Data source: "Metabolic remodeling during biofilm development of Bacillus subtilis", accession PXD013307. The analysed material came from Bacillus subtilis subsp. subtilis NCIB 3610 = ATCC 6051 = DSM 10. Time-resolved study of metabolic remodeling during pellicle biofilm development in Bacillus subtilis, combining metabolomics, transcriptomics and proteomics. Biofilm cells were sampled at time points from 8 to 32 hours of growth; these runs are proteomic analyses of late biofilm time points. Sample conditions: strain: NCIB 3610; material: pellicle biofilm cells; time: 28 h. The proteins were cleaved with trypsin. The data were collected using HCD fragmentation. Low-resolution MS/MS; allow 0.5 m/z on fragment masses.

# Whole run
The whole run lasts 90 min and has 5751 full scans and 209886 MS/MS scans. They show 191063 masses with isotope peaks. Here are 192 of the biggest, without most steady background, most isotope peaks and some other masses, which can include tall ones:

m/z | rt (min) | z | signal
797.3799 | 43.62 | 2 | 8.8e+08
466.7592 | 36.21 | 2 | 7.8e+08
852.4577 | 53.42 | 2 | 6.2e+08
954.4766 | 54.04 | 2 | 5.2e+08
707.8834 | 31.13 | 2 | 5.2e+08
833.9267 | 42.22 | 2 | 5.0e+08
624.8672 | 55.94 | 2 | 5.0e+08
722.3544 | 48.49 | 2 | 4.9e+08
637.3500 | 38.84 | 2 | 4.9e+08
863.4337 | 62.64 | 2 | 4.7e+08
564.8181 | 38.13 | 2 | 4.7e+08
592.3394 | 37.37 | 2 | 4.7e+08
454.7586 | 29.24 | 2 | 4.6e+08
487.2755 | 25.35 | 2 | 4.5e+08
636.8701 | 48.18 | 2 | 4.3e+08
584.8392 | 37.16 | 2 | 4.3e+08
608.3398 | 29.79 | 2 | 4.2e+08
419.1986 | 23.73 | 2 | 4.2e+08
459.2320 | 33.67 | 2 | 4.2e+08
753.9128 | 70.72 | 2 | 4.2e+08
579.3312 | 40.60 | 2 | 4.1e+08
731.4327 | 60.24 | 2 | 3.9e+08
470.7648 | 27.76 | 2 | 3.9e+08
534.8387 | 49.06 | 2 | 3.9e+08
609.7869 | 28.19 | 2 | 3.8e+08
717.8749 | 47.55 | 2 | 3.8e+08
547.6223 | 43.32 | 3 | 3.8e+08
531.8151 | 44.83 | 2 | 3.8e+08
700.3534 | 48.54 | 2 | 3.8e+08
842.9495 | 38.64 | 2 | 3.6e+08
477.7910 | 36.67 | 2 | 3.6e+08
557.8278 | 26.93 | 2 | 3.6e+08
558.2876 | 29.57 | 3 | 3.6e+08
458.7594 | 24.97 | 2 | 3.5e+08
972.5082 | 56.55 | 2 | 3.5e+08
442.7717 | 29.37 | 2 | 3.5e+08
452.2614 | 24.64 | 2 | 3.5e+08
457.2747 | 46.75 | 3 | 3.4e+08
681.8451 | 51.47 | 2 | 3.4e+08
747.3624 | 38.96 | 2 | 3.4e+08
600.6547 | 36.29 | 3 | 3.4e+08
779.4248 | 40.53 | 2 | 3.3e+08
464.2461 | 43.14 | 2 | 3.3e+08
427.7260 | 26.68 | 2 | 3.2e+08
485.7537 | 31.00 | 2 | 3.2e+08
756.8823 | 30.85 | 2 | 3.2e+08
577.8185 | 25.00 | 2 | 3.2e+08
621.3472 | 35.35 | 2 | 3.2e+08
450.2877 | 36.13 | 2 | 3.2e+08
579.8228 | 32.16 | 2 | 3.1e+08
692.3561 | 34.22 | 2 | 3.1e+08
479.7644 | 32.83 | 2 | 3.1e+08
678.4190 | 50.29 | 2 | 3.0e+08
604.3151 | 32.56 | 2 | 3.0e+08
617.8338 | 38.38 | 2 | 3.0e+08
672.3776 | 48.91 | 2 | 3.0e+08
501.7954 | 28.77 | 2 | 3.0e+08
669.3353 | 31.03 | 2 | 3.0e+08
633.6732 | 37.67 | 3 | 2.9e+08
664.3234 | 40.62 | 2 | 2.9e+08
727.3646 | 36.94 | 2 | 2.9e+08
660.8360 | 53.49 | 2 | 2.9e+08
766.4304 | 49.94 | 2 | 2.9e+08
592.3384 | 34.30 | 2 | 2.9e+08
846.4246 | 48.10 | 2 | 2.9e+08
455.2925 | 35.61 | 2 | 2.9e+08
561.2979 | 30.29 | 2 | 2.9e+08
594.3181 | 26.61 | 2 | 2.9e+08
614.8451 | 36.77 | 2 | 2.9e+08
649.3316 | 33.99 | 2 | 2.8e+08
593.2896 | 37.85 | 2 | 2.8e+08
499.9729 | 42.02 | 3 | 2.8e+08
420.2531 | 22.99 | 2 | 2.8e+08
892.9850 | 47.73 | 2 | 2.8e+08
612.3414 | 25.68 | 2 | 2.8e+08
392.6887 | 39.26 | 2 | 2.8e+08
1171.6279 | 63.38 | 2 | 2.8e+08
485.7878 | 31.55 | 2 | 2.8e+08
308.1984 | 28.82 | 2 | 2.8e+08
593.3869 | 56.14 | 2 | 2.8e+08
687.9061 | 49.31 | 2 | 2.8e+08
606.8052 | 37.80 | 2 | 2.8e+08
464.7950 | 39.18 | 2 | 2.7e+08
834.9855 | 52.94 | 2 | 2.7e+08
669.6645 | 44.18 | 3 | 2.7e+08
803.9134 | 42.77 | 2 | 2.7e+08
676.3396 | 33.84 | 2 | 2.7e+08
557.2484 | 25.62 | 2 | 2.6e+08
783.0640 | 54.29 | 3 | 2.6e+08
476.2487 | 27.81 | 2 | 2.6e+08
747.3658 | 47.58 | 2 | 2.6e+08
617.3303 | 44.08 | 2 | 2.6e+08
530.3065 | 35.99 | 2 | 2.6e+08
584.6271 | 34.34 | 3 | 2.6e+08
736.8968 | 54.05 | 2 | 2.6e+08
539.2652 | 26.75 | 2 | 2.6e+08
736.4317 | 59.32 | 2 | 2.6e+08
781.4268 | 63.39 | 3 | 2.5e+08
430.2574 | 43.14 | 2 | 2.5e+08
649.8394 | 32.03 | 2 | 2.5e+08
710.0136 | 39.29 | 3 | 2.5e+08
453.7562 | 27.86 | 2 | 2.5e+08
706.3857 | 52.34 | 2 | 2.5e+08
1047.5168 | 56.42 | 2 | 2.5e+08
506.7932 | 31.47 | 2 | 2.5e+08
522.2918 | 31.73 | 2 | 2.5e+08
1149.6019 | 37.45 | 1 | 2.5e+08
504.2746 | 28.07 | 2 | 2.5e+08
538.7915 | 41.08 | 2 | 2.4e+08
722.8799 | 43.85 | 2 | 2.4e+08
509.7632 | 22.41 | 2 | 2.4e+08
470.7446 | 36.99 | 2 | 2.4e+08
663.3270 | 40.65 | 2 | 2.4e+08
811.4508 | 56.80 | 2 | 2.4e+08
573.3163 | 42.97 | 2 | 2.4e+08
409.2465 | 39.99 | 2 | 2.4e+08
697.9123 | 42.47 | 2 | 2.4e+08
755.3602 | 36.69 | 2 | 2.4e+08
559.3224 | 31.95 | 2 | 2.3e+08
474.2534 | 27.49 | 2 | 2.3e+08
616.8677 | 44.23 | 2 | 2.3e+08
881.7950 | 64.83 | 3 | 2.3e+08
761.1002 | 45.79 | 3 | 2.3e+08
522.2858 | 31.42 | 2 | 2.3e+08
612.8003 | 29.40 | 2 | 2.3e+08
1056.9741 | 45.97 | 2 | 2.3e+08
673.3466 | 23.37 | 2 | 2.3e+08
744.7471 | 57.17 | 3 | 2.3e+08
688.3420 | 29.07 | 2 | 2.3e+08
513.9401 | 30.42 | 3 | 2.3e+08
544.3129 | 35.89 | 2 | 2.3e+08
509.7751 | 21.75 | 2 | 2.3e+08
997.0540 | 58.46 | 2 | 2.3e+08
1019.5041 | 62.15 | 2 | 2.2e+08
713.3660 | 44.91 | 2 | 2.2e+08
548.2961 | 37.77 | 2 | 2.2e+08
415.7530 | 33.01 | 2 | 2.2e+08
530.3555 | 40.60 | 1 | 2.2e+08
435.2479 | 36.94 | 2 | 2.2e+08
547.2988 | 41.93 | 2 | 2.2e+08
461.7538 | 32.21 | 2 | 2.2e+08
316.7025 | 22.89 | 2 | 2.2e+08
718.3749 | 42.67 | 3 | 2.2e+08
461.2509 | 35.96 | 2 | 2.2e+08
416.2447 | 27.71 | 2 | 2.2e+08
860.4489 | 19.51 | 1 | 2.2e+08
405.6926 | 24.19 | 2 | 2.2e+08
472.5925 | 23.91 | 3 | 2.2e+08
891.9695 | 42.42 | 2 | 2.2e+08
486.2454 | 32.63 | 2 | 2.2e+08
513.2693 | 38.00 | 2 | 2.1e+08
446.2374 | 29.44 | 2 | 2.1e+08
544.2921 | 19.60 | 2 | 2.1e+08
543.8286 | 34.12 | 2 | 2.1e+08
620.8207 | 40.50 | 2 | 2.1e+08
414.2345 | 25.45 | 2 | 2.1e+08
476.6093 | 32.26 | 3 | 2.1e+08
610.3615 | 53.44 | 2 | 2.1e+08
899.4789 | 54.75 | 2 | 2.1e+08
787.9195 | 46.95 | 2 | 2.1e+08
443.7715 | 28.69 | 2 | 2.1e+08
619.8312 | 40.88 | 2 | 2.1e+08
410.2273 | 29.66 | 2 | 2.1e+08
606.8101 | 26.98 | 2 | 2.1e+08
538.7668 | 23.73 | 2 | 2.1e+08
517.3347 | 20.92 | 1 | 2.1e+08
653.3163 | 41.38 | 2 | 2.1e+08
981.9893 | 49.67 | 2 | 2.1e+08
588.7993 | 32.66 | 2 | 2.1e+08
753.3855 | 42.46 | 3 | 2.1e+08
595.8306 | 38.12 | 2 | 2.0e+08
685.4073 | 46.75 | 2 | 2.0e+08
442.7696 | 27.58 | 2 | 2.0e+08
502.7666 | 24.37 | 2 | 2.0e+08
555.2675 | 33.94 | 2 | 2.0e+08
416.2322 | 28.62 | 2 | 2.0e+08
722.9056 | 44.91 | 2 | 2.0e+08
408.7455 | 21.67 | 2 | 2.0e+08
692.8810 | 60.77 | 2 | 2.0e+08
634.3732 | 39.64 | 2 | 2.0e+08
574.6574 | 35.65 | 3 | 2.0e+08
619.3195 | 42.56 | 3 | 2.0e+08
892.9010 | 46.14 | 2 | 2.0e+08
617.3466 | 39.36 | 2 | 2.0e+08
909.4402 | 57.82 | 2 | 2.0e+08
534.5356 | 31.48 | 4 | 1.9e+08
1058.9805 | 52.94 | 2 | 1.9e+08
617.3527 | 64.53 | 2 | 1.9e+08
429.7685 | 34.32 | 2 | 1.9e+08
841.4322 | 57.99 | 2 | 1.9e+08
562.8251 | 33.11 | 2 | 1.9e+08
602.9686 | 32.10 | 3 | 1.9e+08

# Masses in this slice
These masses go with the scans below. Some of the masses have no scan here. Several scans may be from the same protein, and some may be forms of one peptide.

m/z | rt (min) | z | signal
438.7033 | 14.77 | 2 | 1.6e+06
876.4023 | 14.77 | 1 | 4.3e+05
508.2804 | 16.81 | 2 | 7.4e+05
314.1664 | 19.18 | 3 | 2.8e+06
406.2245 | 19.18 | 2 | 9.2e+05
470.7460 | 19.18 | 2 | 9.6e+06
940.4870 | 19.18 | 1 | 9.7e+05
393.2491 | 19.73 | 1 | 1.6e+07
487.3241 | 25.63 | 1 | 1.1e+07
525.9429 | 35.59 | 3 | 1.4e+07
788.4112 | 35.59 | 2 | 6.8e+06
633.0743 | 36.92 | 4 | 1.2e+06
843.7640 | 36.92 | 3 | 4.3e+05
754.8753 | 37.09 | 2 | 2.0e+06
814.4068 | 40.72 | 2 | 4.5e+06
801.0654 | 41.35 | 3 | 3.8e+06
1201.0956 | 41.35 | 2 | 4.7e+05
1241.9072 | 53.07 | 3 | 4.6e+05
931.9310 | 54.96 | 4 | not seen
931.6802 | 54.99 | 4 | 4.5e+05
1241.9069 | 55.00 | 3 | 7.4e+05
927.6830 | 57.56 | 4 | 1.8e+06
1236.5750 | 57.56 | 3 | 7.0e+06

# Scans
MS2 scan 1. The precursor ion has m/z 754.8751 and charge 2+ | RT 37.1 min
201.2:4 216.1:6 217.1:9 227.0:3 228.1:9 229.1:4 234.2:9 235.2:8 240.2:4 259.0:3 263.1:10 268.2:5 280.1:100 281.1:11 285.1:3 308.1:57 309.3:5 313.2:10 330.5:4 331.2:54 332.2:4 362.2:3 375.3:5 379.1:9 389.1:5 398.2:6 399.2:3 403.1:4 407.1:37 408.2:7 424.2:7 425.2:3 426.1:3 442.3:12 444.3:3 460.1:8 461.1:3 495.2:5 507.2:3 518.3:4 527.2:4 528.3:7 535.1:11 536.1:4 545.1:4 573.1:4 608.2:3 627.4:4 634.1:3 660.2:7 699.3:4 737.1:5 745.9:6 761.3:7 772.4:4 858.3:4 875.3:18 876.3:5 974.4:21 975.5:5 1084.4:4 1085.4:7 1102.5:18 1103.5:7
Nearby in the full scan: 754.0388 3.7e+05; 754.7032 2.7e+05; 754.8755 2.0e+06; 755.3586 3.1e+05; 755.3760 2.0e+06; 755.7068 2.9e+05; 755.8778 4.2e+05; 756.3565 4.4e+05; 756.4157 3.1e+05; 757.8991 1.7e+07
Peptide call: C[Carbamidomethyl]FVQVNTSLEPSK
Reliability: high
Source protein: Pyridoxal phosphate homeostasis protein (ylmE, O31727)
Labelled peaks:
  234.2 y2
  331.2 y3
  460.1 y4
  573.1 y5
  660.2 y6
  761.3 y7
  875.3 y8
  974.4 y9
  1102.5 y10
  308.1 b2
  407.1 b3
  535.1 b4
  634.1 b5
  216.1 y2-H2O
  217.1 y2-NH3
  313.2 y3-H2O
  442.3 y4-H2O
  858.3 y8-NH3
  1085.4 y10-NH3
  389.1 b3-H2O
  280.1 a2
  379.1 a3
  507.2 a4
  408.2 b3 iso1
  461.1 y4 iso1
  536.1 b4 iso1
  876.3 y8 iso1
  975.5 y9 iso1
  1103.5 y10 iso1

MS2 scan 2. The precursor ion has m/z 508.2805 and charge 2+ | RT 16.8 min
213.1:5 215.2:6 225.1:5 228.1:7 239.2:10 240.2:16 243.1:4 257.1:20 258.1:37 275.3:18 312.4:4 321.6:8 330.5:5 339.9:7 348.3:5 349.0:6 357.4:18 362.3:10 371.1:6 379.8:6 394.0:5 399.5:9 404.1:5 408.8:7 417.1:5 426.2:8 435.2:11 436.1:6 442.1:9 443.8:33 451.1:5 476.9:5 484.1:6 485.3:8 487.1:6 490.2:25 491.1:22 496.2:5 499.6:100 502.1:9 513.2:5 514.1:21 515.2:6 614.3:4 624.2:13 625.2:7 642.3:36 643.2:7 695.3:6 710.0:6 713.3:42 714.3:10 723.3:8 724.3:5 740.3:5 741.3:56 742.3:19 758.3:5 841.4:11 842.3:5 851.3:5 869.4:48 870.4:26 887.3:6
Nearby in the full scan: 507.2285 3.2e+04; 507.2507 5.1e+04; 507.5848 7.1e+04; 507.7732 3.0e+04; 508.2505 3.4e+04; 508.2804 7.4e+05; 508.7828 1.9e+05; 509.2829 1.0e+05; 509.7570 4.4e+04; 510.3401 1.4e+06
Peptide call: ELRDQVQK
Reliability: high
Source protein: Pyridoxal phosphate homeostasis protein (ylmE, O31727)
Labelled peaks:
  275.3 y2
  502.1 y4
  443.8 y7^2+
  243.1 b2
  514.1 b4
  642.3 b5
  321.6 b5^2+
  741.3 b6
  869.4 b7
  257.1 y2-H2O
  485.3 y4-NH3
  225.1 b2-H2O
  496.2 b4-H2O
  624.2 b5-H2O
  723.3 b6-H2O
  851.3 b7-H2O
  215.2 a2
  841.4 a7
  258.1 y2-NH3 or b4^2+
  499.6 precursor-H2O^2+
  515.2 b4 iso1
  643.2 b5 iso1
  742.3 b6 iso1
  870.4 b7 iso1

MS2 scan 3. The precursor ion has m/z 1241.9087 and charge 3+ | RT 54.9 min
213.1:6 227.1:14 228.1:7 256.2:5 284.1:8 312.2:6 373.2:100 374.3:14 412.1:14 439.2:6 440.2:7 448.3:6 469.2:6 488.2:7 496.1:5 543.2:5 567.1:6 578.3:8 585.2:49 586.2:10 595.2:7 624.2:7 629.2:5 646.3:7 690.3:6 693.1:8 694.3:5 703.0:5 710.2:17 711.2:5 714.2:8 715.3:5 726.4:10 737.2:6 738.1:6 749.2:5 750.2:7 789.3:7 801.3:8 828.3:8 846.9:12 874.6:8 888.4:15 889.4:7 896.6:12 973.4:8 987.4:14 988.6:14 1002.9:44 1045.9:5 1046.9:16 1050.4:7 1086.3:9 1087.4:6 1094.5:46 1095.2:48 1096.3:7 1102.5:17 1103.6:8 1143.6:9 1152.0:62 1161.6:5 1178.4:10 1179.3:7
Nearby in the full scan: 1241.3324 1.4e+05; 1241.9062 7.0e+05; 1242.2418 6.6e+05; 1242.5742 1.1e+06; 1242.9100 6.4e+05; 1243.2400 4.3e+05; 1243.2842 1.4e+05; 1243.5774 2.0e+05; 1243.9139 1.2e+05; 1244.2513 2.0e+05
Peptide call: FGENM[Oxidation]DGPWQMINPSPDVQLHVIDVSSEPDPEK
Reliability: high
Source protein: Dimodular nonribosomal peptide synthase (dhbF, P45745)
Labelled peaks:
  373.2 y3
  488.2 y4
  585.2 y5
  714.2 y6
  801.3 y7
  888.4 y8
  987.4 y9
  1102.5 y10
  726.4 y13^2+
  846.9 y15^2+
  896.6 y16^2+
  1002.9 y18^2+
  1045.9 y19^2+
  1094.5 y20^2+
  1152.0 y21^2+
  448.3 b4
  595.2 b5
  710.2 b6
  1050.4 b9
  1178.4 b10
  693.1 b6-NH3
  749.2 b7-H2O
  374.3 y3 iso1
  586.2 y5 iso1
  711.2 b6 iso1
  889.4 y8 iso1
  1103.6 y10 iso1
  1179.3 b10 iso1

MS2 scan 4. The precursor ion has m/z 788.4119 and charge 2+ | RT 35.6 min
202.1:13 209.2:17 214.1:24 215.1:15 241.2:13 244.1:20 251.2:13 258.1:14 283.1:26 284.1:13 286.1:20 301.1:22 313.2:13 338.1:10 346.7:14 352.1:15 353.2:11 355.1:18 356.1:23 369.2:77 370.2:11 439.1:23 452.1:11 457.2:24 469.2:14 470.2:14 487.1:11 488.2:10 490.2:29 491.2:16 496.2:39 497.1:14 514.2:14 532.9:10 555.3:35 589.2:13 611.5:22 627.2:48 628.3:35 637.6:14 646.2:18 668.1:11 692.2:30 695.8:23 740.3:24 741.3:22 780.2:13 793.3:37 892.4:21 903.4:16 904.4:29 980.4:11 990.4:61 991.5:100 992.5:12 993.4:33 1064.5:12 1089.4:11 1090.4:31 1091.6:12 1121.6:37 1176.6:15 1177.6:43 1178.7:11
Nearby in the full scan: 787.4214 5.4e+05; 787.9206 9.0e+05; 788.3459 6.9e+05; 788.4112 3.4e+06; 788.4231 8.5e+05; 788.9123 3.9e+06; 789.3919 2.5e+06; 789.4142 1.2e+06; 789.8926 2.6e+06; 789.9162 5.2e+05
Peptide call: SVVNSVSYIHSLDR
Reliability: high
Source protein: Pyridoxal phosphate homeostasis protein (ylmE, O31727)
Labelled peaks:
  490.2 y4
  627.2 y5
  740.3 y6
  903.4 y7
  452.1 y7^2+
  990.4 y8
  496.2 y8^2+
  1089.4 y9
  1176.6 y10
  286.1 b3
  487.1 b5
  469.2 b5-H2O
  470.2 b5-NH3
  258.1 a3

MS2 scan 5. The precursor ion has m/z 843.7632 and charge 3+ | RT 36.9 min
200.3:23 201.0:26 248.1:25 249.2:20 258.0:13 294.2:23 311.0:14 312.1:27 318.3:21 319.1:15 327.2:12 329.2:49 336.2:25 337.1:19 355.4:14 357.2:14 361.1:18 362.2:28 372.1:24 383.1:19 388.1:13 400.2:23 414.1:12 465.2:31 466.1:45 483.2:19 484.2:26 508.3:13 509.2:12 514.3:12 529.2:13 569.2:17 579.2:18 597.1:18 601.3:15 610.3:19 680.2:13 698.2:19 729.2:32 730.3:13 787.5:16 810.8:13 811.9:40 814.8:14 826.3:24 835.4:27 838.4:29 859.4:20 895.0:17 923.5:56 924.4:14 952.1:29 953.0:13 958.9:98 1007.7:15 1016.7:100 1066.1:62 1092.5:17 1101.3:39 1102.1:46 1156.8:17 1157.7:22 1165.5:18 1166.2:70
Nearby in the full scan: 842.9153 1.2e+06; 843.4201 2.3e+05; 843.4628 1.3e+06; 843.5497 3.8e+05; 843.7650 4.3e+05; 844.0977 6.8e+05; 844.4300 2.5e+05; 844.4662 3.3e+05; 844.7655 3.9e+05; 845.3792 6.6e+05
Peptide call: AQEAVDAGITC[Carbamidomethyl]LGENRDAELLRK
Reliability: fairly high
Source protein: Pyridoxal phosphate homeostasis protein (ylmE, O31727)
Labelled peaks:
  529.2 y4
  729.2 y6
  787.5 y13^2+
  895.0 y15^2+
  923.5 y16^2+
  958.9 y17^2+
  1066.1 y19^2+
  1101.3 y20^2+
  1165.5 y21^2+
  329.2 b3
  400.2 b4
  312.1 b3-NH3
  730.3 y6 iso1

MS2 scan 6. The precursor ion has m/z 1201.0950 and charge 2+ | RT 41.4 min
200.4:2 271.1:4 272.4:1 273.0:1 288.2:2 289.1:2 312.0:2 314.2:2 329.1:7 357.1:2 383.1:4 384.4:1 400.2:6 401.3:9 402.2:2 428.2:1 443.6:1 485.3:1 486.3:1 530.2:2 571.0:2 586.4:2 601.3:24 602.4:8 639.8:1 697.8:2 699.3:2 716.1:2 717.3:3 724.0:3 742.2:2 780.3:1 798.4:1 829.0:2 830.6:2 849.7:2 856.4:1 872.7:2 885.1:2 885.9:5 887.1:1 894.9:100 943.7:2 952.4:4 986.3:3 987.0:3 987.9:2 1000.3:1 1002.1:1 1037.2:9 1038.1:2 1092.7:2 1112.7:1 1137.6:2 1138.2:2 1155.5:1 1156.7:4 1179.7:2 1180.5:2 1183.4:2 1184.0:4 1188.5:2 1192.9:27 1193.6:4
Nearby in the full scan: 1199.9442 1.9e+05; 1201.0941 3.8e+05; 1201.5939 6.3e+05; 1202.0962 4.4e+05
Against scan 5, the neutral mass is about 128.09 Da lighter. Shared peaks include scan 5's b3 and b4. Moved by the same mass, divided by the ion's charge: that scan's y4 to 401.3 (y3 here), y6 to 601.3 (y5 here), y15^2+ to 830.6 (y14^2+ here), y17^2+ to 894.9 (y16^2+ here), y20^2+ to 1037.2 (y19^2+ here).
Peptide call: AQEAVDAGITC[Carbamidomethyl]LGENRDAELLR
Reliability: high
Source protein: Pyridoxal phosphate homeostasis protein (ylmE, O31727)
Labelled peaks:
  288.2 y2
  401.3 y3
  601.3 y5
  830.6 y14^2+
  894.9 y16^2+
  1037.2 y19^2+
  329.1 b3
  400.2 b4
  271.1 y2-NH3
  1156.7 y21-H2O^2+
  383.1 b4-NH3
  1192.9 precursor-NH3^2+
  402.2 y3 iso1
  602.4 y5 iso1

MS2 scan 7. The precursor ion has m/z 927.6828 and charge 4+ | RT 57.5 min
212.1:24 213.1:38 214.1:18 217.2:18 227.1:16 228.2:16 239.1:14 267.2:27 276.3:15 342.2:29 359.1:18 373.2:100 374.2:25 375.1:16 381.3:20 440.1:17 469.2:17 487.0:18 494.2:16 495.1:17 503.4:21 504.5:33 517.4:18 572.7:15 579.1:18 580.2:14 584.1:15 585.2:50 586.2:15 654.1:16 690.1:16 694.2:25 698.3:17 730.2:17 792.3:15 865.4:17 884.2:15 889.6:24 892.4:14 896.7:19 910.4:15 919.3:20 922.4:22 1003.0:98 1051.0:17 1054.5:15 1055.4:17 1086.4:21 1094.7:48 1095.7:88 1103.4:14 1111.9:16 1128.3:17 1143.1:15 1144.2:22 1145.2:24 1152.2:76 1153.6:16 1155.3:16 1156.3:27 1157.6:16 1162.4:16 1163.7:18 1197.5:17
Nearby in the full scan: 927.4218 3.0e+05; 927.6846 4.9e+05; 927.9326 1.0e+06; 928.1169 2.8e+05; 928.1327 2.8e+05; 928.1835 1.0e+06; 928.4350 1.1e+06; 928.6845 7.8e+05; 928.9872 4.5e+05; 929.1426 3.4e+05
Against scan 3, the neutral mass is about 16.00 Da lighter. Shared peaks include that scan's y3, y5, y16^2+ and y20^2+. Shifted by that mass: that scan's b5 to 579.1, b6 to 694.2, b10 to 1162.4.
Peptide call: FGENMDGPWQMINPSPDVQLHVIDVSSEPDPEK
Reliability: fairly high
Source protein: Dimodular nonribosomal peptide synthase (dhbF, P45745)
Labelled peaks:
  276.3 y2
  373.2 y3
  585.2 y5
  896.7 y16^2+
  1094.7 y20^2+
  730.2 y20^3+
  579.1 b5
  694.2 b6
  1162.4 b10
  892.4 b16-H2O^2+ or y24^3+
  1197.5 b21^2+ or y11-H2O
  374.2 y3 iso1
  586.2 y5 iso1

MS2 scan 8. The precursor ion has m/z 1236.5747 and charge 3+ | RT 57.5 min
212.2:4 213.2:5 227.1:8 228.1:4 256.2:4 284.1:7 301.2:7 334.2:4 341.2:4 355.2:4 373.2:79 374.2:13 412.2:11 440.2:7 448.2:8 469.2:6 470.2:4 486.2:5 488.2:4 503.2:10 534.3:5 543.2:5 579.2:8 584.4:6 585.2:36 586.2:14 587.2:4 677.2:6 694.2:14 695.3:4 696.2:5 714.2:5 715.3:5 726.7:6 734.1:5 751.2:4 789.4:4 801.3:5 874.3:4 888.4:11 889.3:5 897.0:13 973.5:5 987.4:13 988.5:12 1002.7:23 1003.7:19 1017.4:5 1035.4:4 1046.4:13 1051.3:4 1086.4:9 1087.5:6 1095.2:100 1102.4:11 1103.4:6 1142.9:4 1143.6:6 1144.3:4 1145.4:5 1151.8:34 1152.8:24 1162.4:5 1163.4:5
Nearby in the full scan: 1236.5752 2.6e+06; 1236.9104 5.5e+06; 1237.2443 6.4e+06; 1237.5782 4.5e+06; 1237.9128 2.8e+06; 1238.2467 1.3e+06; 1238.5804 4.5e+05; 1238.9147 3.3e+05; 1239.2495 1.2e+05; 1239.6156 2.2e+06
Same neutral mass as scan 7, in a different charge state and at about the same time. The peaks in common include that scan's b5, b6, b10, y3 and y5.
Peptide call: FGENMDGPWQMINPSPDVQLHVIDVSSEPDPEK
Reliability: high
Source protein: Dimodular nonribosomal peptide synthase (dhbF, P45745)
Labelled peaks:
  373.2 y3
  488.2 y4
  585.2 y5
  801.3 y7
  888.4 y8
  987.4 y9
  1102.4 y10
  1002.7 y18^2+
  1046.4 y19^2+
  1151.8 y21^2+
  334.2 b3
  448.2 b4
  579.2 b5
  694.2 b6
  751.2 b7
  1162.4 b10
  355.2 y3-H2O
  677.2 b6-NH3
  1017.4 b9-NH3
  1145.4 b10-NH3
  374.2 y3 iso1
  586.2 y5 iso1
  695.3 b6 iso1
  889.3 y8 iso1
  1103.4 y10 iso1

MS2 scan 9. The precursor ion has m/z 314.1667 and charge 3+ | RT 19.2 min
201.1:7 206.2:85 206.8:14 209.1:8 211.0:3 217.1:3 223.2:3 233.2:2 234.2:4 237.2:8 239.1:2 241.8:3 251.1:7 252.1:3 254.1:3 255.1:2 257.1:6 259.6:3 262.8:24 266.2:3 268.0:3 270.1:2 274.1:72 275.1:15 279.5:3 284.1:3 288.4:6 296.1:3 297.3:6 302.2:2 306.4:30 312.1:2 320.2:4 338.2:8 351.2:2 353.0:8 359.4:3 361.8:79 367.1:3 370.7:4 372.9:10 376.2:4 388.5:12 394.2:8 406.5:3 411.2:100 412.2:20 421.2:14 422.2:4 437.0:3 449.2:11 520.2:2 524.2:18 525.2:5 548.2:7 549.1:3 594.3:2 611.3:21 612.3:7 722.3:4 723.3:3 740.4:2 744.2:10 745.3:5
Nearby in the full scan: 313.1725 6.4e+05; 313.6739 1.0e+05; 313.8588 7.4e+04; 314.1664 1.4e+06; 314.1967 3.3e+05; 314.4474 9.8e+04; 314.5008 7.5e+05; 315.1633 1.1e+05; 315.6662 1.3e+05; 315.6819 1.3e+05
Peptide call: EAESLHVR
Reliability: high
Source protein: Dimodular nonribosomal peptide synthase (dhbF, P45745)
Labelled peaks:
  274.1 y2
  411.2 y3
  206.2 y3^2+
  524.2 y4
  262.8 y4^2+
  611.3 y5
  306.4 y5^2+
  740.4 y6
  201.1 b2
  394.2 y3-NH3
  361.8 y6-H2O^2+
  412.2 y3 iso1
  525.2 y4 iso1
  612.3 y5 iso1

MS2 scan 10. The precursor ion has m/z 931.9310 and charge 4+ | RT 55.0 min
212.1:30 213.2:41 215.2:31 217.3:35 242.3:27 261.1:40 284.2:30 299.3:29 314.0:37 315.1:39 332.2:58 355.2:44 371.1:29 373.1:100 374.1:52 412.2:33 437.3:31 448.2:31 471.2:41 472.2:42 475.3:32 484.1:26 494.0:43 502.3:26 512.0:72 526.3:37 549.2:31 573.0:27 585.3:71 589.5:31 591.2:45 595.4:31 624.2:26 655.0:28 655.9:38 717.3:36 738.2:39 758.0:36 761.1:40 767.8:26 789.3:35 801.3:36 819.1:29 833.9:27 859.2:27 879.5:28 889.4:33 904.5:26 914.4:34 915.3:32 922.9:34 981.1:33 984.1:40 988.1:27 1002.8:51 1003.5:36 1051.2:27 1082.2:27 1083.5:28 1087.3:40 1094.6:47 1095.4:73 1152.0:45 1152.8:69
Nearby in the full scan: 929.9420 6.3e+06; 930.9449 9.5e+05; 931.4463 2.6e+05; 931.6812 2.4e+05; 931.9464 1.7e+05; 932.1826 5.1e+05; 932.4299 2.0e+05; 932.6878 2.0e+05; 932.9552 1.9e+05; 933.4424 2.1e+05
Peptide call: FGENMDGPWQM[Oxidation]INPSPDVQLHVIDVSSEPDPEK with an M+1 precursor
Reliability: low
Other possibilities: FGENM[Oxidation]DGPWQMINPSPDVQLHVIDVSSEPDPEK with an M+1 precursor, low; FGENM[Oxidation]DGPWQMIN[Deamidated]PSPDVQLHVIDVSSEPDPEK, very low
Source protein: Dimodular nonribosomal peptide synthase (dhbF, P45745)
Labelled peaks (best match):
  373.1 y3
  585.3 y5
  801.3 y7
  1002.8 y18^2+
  1094.6 y20^2+
  1152.0 y21^2+
  448.2 b4

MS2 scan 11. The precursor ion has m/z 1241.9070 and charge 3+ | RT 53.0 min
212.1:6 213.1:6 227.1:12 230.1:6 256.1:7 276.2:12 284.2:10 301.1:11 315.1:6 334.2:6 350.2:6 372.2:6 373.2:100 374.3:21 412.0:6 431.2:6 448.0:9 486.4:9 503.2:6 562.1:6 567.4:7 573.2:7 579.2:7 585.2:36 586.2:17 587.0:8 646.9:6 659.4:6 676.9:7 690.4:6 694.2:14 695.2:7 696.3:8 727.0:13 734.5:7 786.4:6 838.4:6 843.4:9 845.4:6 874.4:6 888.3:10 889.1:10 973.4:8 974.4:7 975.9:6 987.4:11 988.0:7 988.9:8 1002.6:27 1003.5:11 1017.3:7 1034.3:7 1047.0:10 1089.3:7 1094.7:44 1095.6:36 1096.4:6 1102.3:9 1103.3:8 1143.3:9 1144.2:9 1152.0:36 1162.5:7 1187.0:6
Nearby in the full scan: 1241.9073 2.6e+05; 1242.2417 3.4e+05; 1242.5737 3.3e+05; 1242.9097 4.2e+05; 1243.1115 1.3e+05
Same precursor as scan 3, but 2 min earlier. A modification may sit on another residue here, which would move the fragments between the two sites. Shared peaks include scan 3's y3, y5, y8, y9, y10, y18^2+, y20^2+ and y21^2+.
Peptide call: FGENMDGPWQM[Oxidation]INPSPDVQLHVIDVSSEPDPEK
Reliability: fairly high
Source protein: Dimodular nonribosomal peptide synthase (dhbF, P45745)
Labelled peaks:
  276.2 y2
  373.2 y3
  585.2 y5
  888.3 y8
  987.4 y9
  1102.3 y10
  1002.6 y18^2+
  1094.7 y20^2+
  1152.0 y21^2+
  334.2 b3
  448.0 b4
  579.2 b5
  694.2 b6
  1034.3 b9
  1162.5 b10
  696.3 y6-H2O
  431.2 b4-NH3
  562.1 b5-NH3
  1017.3 b9-NH3
  374.3 y3 iso1
  586.2 y5 iso1
  695.2 b6 iso1

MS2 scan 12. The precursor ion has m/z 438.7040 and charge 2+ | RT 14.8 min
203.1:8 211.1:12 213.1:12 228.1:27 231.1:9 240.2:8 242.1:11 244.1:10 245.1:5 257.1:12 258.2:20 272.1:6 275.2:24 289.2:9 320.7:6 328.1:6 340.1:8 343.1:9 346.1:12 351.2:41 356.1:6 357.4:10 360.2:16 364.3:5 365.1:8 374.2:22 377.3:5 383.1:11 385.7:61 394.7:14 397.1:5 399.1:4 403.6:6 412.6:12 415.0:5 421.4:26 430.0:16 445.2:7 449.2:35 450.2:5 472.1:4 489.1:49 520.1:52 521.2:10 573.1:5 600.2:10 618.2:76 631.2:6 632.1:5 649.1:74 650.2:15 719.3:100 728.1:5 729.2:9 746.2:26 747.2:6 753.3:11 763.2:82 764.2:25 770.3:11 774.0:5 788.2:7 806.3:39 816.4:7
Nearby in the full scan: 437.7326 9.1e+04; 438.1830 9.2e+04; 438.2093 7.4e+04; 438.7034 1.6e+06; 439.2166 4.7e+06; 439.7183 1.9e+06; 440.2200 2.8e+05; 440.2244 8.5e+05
Peptide call: INEAC[Carbamidomethyl]NR
Reliability: high
Source protein: Pyridoxal phosphate homeostasis protein (ylmE, O31727)
Labelled peaks:
  289.2 y2
  449.2 y3
  520.1 y4
  649.1 y5
  763.2 y6
  228.1 b2
  272.1 y2-NH3
  631.2 y5-H2O
  211.1 b2-NH3
  340.1 b3-NH3
  430.0 precursor-H2O^2+
  450.2 y3 iso1
  521.2 y4 iso1
  650.2 y5 iso1
  764.2 y6 iso1

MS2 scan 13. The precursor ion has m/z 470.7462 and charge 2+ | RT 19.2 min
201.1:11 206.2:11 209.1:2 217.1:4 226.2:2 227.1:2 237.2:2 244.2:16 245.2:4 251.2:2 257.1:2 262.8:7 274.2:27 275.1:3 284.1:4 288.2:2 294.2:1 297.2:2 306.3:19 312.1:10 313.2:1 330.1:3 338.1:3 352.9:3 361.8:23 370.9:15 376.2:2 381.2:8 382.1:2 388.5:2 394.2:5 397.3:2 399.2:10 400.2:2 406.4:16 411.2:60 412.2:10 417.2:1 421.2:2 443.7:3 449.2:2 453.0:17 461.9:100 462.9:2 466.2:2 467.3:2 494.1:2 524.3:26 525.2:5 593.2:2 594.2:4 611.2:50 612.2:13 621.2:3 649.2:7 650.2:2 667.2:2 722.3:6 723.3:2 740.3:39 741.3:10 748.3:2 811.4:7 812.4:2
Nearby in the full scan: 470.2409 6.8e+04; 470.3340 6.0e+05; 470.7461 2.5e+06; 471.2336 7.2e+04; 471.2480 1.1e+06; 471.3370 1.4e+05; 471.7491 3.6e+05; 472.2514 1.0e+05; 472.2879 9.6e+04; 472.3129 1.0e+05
Same neutral mass as scan 9, at another charge and at about the same time. The peaks in common include that scan's b2, y2, y3, y4, y5, y5^2+ and y6.
Peptide call: EAESLHVR
Reliability: high
Source protein: Dimodular nonribosomal peptide synthase (dhbF, P45745)
Labelled peaks:
  274.2 y2
  411.2 y3
  524.3 y4
  611.2 y5
  306.3 y5^2+
  740.3 y6
  370.9 y6^2+
  811.4 y7
  406.4 y7^2+
  201.1 b2
  330.1 b3
  394.2 y3-NH3
  593.2 y5-H2O
  722.3 y6-H2O
  361.8 y6-H2O^2+
  312.1 b3-H2O
  399.2 b4-H2O
  649.2 b6-H2O
  461.9 precursor-H2O^2+
  400.2 b4-H2O iso1
  412.2 y3 iso1
  525.2 y4 iso1
  612.2 y5 iso1
  650.2 b6-H2O iso1
  741.3 y6 iso1
  812.4 y7 iso1

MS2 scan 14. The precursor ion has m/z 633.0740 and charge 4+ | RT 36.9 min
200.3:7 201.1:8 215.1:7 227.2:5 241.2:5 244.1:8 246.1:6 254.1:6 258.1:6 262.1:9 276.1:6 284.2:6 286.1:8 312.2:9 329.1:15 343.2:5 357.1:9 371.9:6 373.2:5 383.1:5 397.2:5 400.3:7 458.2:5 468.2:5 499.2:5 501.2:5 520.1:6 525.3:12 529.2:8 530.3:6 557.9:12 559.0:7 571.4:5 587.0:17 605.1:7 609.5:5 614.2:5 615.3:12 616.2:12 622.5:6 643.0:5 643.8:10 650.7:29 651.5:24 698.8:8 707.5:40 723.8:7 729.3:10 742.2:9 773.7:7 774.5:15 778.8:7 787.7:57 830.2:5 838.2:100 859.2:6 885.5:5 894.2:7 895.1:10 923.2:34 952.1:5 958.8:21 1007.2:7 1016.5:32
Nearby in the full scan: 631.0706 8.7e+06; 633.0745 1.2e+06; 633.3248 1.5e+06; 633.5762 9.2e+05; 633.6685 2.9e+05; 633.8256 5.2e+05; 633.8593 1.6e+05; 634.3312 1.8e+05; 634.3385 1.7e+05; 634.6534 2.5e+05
Same neutral mass as scan 5, in a different charge state and at about the same time. Shared peaks include that scan's b3, b4, y4, y6, y13^2+, y16^2+ and y17^2+.
Peptide call: AQEAVDAGITC[Carbamidomethyl]LGENRDAELLRK
Reliability: high
Source protein: Pyridoxal phosphate homeostasis protein (ylmE, O31727)
Labelled peaks:
  529.2 y4
  729.3 y6
  557.9 y9^2+
  650.7 y11^2+
  707.5 y12^2+
  787.7 y13^2+
  525.3 y13^3+
  838.2 y14^2+
  923.2 y16^2+
  958.8 y17^2+
  1016.5 y18^2+
  329.1 b3
  400.3 b4
  499.2 b5
  614.2 b6
  742.2 b8
  615.3 b12^2+
  643.8 b13^2+
  286.1 y2-NH3
  312.2 b3-NH3
  383.1 b4-NH3

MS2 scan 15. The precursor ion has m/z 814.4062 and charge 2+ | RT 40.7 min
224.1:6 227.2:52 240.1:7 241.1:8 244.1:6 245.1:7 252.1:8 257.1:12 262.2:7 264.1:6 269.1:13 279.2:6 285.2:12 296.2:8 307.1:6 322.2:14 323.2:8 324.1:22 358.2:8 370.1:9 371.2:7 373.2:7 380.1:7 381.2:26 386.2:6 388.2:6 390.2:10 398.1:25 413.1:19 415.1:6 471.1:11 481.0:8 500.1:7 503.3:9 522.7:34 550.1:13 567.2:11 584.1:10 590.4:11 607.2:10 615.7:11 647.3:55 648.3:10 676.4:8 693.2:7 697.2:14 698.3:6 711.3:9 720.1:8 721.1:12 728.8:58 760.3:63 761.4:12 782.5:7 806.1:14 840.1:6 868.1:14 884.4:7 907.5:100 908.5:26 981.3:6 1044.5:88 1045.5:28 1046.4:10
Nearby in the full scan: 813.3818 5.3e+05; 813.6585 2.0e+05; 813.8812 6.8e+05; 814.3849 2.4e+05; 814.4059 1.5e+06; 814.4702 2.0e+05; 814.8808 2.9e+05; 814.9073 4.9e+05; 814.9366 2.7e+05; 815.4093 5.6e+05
Peptide call: GNPEWHFIGSLQSR
Reliability: high
Source protein: Pyridoxal phosphate homeostasis protein (ylmE, O31727)
Labelled peaks:
  262.2 y2
  390.2 y3
  503.3 y4
  590.4 y5
  647.3 y6
  760.3 y7
  907.5 y8
  1044.5 y9
  522.7 y9^2+
  615.7 y10^2+
  728.8 y12^2+
  269.1 b3
  398.1 b4
  584.1 b5
  721.1 b6
  981.3 b8
  244.1 y2-H2O
  245.1 y2-NH3
  373.2 y3-NH3
  252.1 b3-NH3
  380.1 b4-H2O
  567.2 b5-NH3
  241.1 a3
  370.1 a4
  693.2 a6
  381.2 b4-NH3 or y7^2+
  648.3 y6 iso1
  761.4 y7 iso1
  908.5 y8 iso1
  1045.5 y9 iso1

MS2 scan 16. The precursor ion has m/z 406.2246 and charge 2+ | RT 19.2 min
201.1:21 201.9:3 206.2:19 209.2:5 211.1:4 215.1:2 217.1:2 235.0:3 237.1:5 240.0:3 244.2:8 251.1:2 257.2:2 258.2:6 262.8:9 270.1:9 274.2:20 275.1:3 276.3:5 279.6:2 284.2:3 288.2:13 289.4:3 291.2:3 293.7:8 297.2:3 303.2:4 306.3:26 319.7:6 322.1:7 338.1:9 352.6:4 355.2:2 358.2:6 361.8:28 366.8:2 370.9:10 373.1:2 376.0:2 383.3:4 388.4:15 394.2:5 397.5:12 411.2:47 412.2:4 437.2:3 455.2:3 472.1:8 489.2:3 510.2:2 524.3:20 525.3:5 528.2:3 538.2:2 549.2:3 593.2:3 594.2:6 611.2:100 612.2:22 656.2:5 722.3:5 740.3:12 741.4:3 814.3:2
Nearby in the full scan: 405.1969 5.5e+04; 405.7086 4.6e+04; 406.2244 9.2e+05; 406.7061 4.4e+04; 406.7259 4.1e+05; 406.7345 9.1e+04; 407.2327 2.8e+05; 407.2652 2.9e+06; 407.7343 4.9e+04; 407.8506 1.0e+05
Compared with scan 13, this peptide measures about 129.04 Da lighter. The two peak together, so the shorter may have broken off the longer in the ion source. Recurring here: that scan's y2, y3, y4, y5, y5^2+, y6 and y6^2+. Moved by the same mass: scan 13's b3 to 201.1 (b2 here).
Peptide call: AESLHVR
Reliability: high
Source protein: Dimodular nonribosomal peptide synthase (dhbF, P45745)
Labelled peaks:
  274.2 y2
  411.2 y3
  524.3 y4
  262.8 y4^2+
  611.2 y5
  306.3 y5^2+
  740.3 y6
  370.9 y6^2+
  201.1 b2
  288.2 b3
  538.2 b5
  394.2 y3-NH3
  722.3 y6-H2O
  361.8 y6-H2O^2+
  270.1 b3-H2O
  397.5 precursor-H2O^2+
  412.2 y3 iso1
  525.3 y4 iso1
  612.2 y5 iso1
  741.4 y6 iso1

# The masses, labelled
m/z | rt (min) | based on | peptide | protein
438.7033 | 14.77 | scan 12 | INEAC[Carbamidomethyl]NR | ylmE
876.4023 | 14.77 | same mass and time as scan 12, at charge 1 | INEAC[Carbamidomethyl]NR | ylmE
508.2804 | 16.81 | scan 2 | ELRDQVQK | ylmE
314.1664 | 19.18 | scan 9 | EAESLHVR | dhbF
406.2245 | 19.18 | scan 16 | AESLHVR | dhbF
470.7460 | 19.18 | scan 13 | EAESLHVR | dhbF
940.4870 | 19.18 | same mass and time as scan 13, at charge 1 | EAESLHVR | dhbF
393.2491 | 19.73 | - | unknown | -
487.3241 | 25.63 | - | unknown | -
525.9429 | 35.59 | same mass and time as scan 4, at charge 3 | SVVNSVSYIHSLDR | ylmE
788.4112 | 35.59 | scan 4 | SVVNSVSYIHSLDR | ylmE
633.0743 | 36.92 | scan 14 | AQEAVDAGITC[Carbamidomethyl]LGENRDAELLRK | ylmE
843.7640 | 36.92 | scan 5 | AQEAVDAGITC[Carbamidomethyl]LGENRDAELLRK | ylmE
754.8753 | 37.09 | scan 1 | C[Carbamidomethyl]FVQVNTSLEPSK | ylmE
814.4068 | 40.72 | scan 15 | GNPEWHFIGSLQSR | ylmE
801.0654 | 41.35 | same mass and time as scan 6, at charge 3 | AQEAVDAGITC[Carbamidomethyl]LGENRDAELLR | ylmE
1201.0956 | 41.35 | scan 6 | AQEAVDAGITC[Carbamidomethyl]LGENRDAELLR | ylmE
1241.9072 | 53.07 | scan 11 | FGENMDGPWQM[Oxidation]INPSPDVQLHVIDVSSEPDPEK | dhbF
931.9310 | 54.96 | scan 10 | FGENMDGPWQM[Oxidation]INPSPDVQLHVIDVSSEPDPEK with an M+1 precursor (modification uncertain) | dhbF
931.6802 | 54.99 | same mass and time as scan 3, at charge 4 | FGENM[Oxidation]DGPWQMINPSPDVQLHVIDVSSEPDPEK | dhbF
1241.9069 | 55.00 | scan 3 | FGENM[Oxidation]DGPWQMINPSPDVQLHVIDVSSEPDPEK | dhbF
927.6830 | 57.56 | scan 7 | FGENMDGPWQMINPSPDVQLHVIDVSSEPDPEK | dhbF
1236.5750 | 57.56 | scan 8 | FGENMDGPWQMINPSPDVQLHVIDVSSEPDPEK | dhbF

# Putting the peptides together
- Scans 1, 2, 4, 5, 6, 12, 14 and 15: 7 peptides of Pyridoxal phosphate homeostasis protein (ylmE, O31727). These scans cover residues 14-20, 42-64, 70-83, 87-100, 117-129 and 177-184 of its 230 residues.
- Scans 3, 7, 8, 9, 10, 11, 13 and 16: 3 peptides of Dimodular nonribosomal peptide synthase (dhbF, P45745). These scans cover residues 58-98 of its 2378 residues.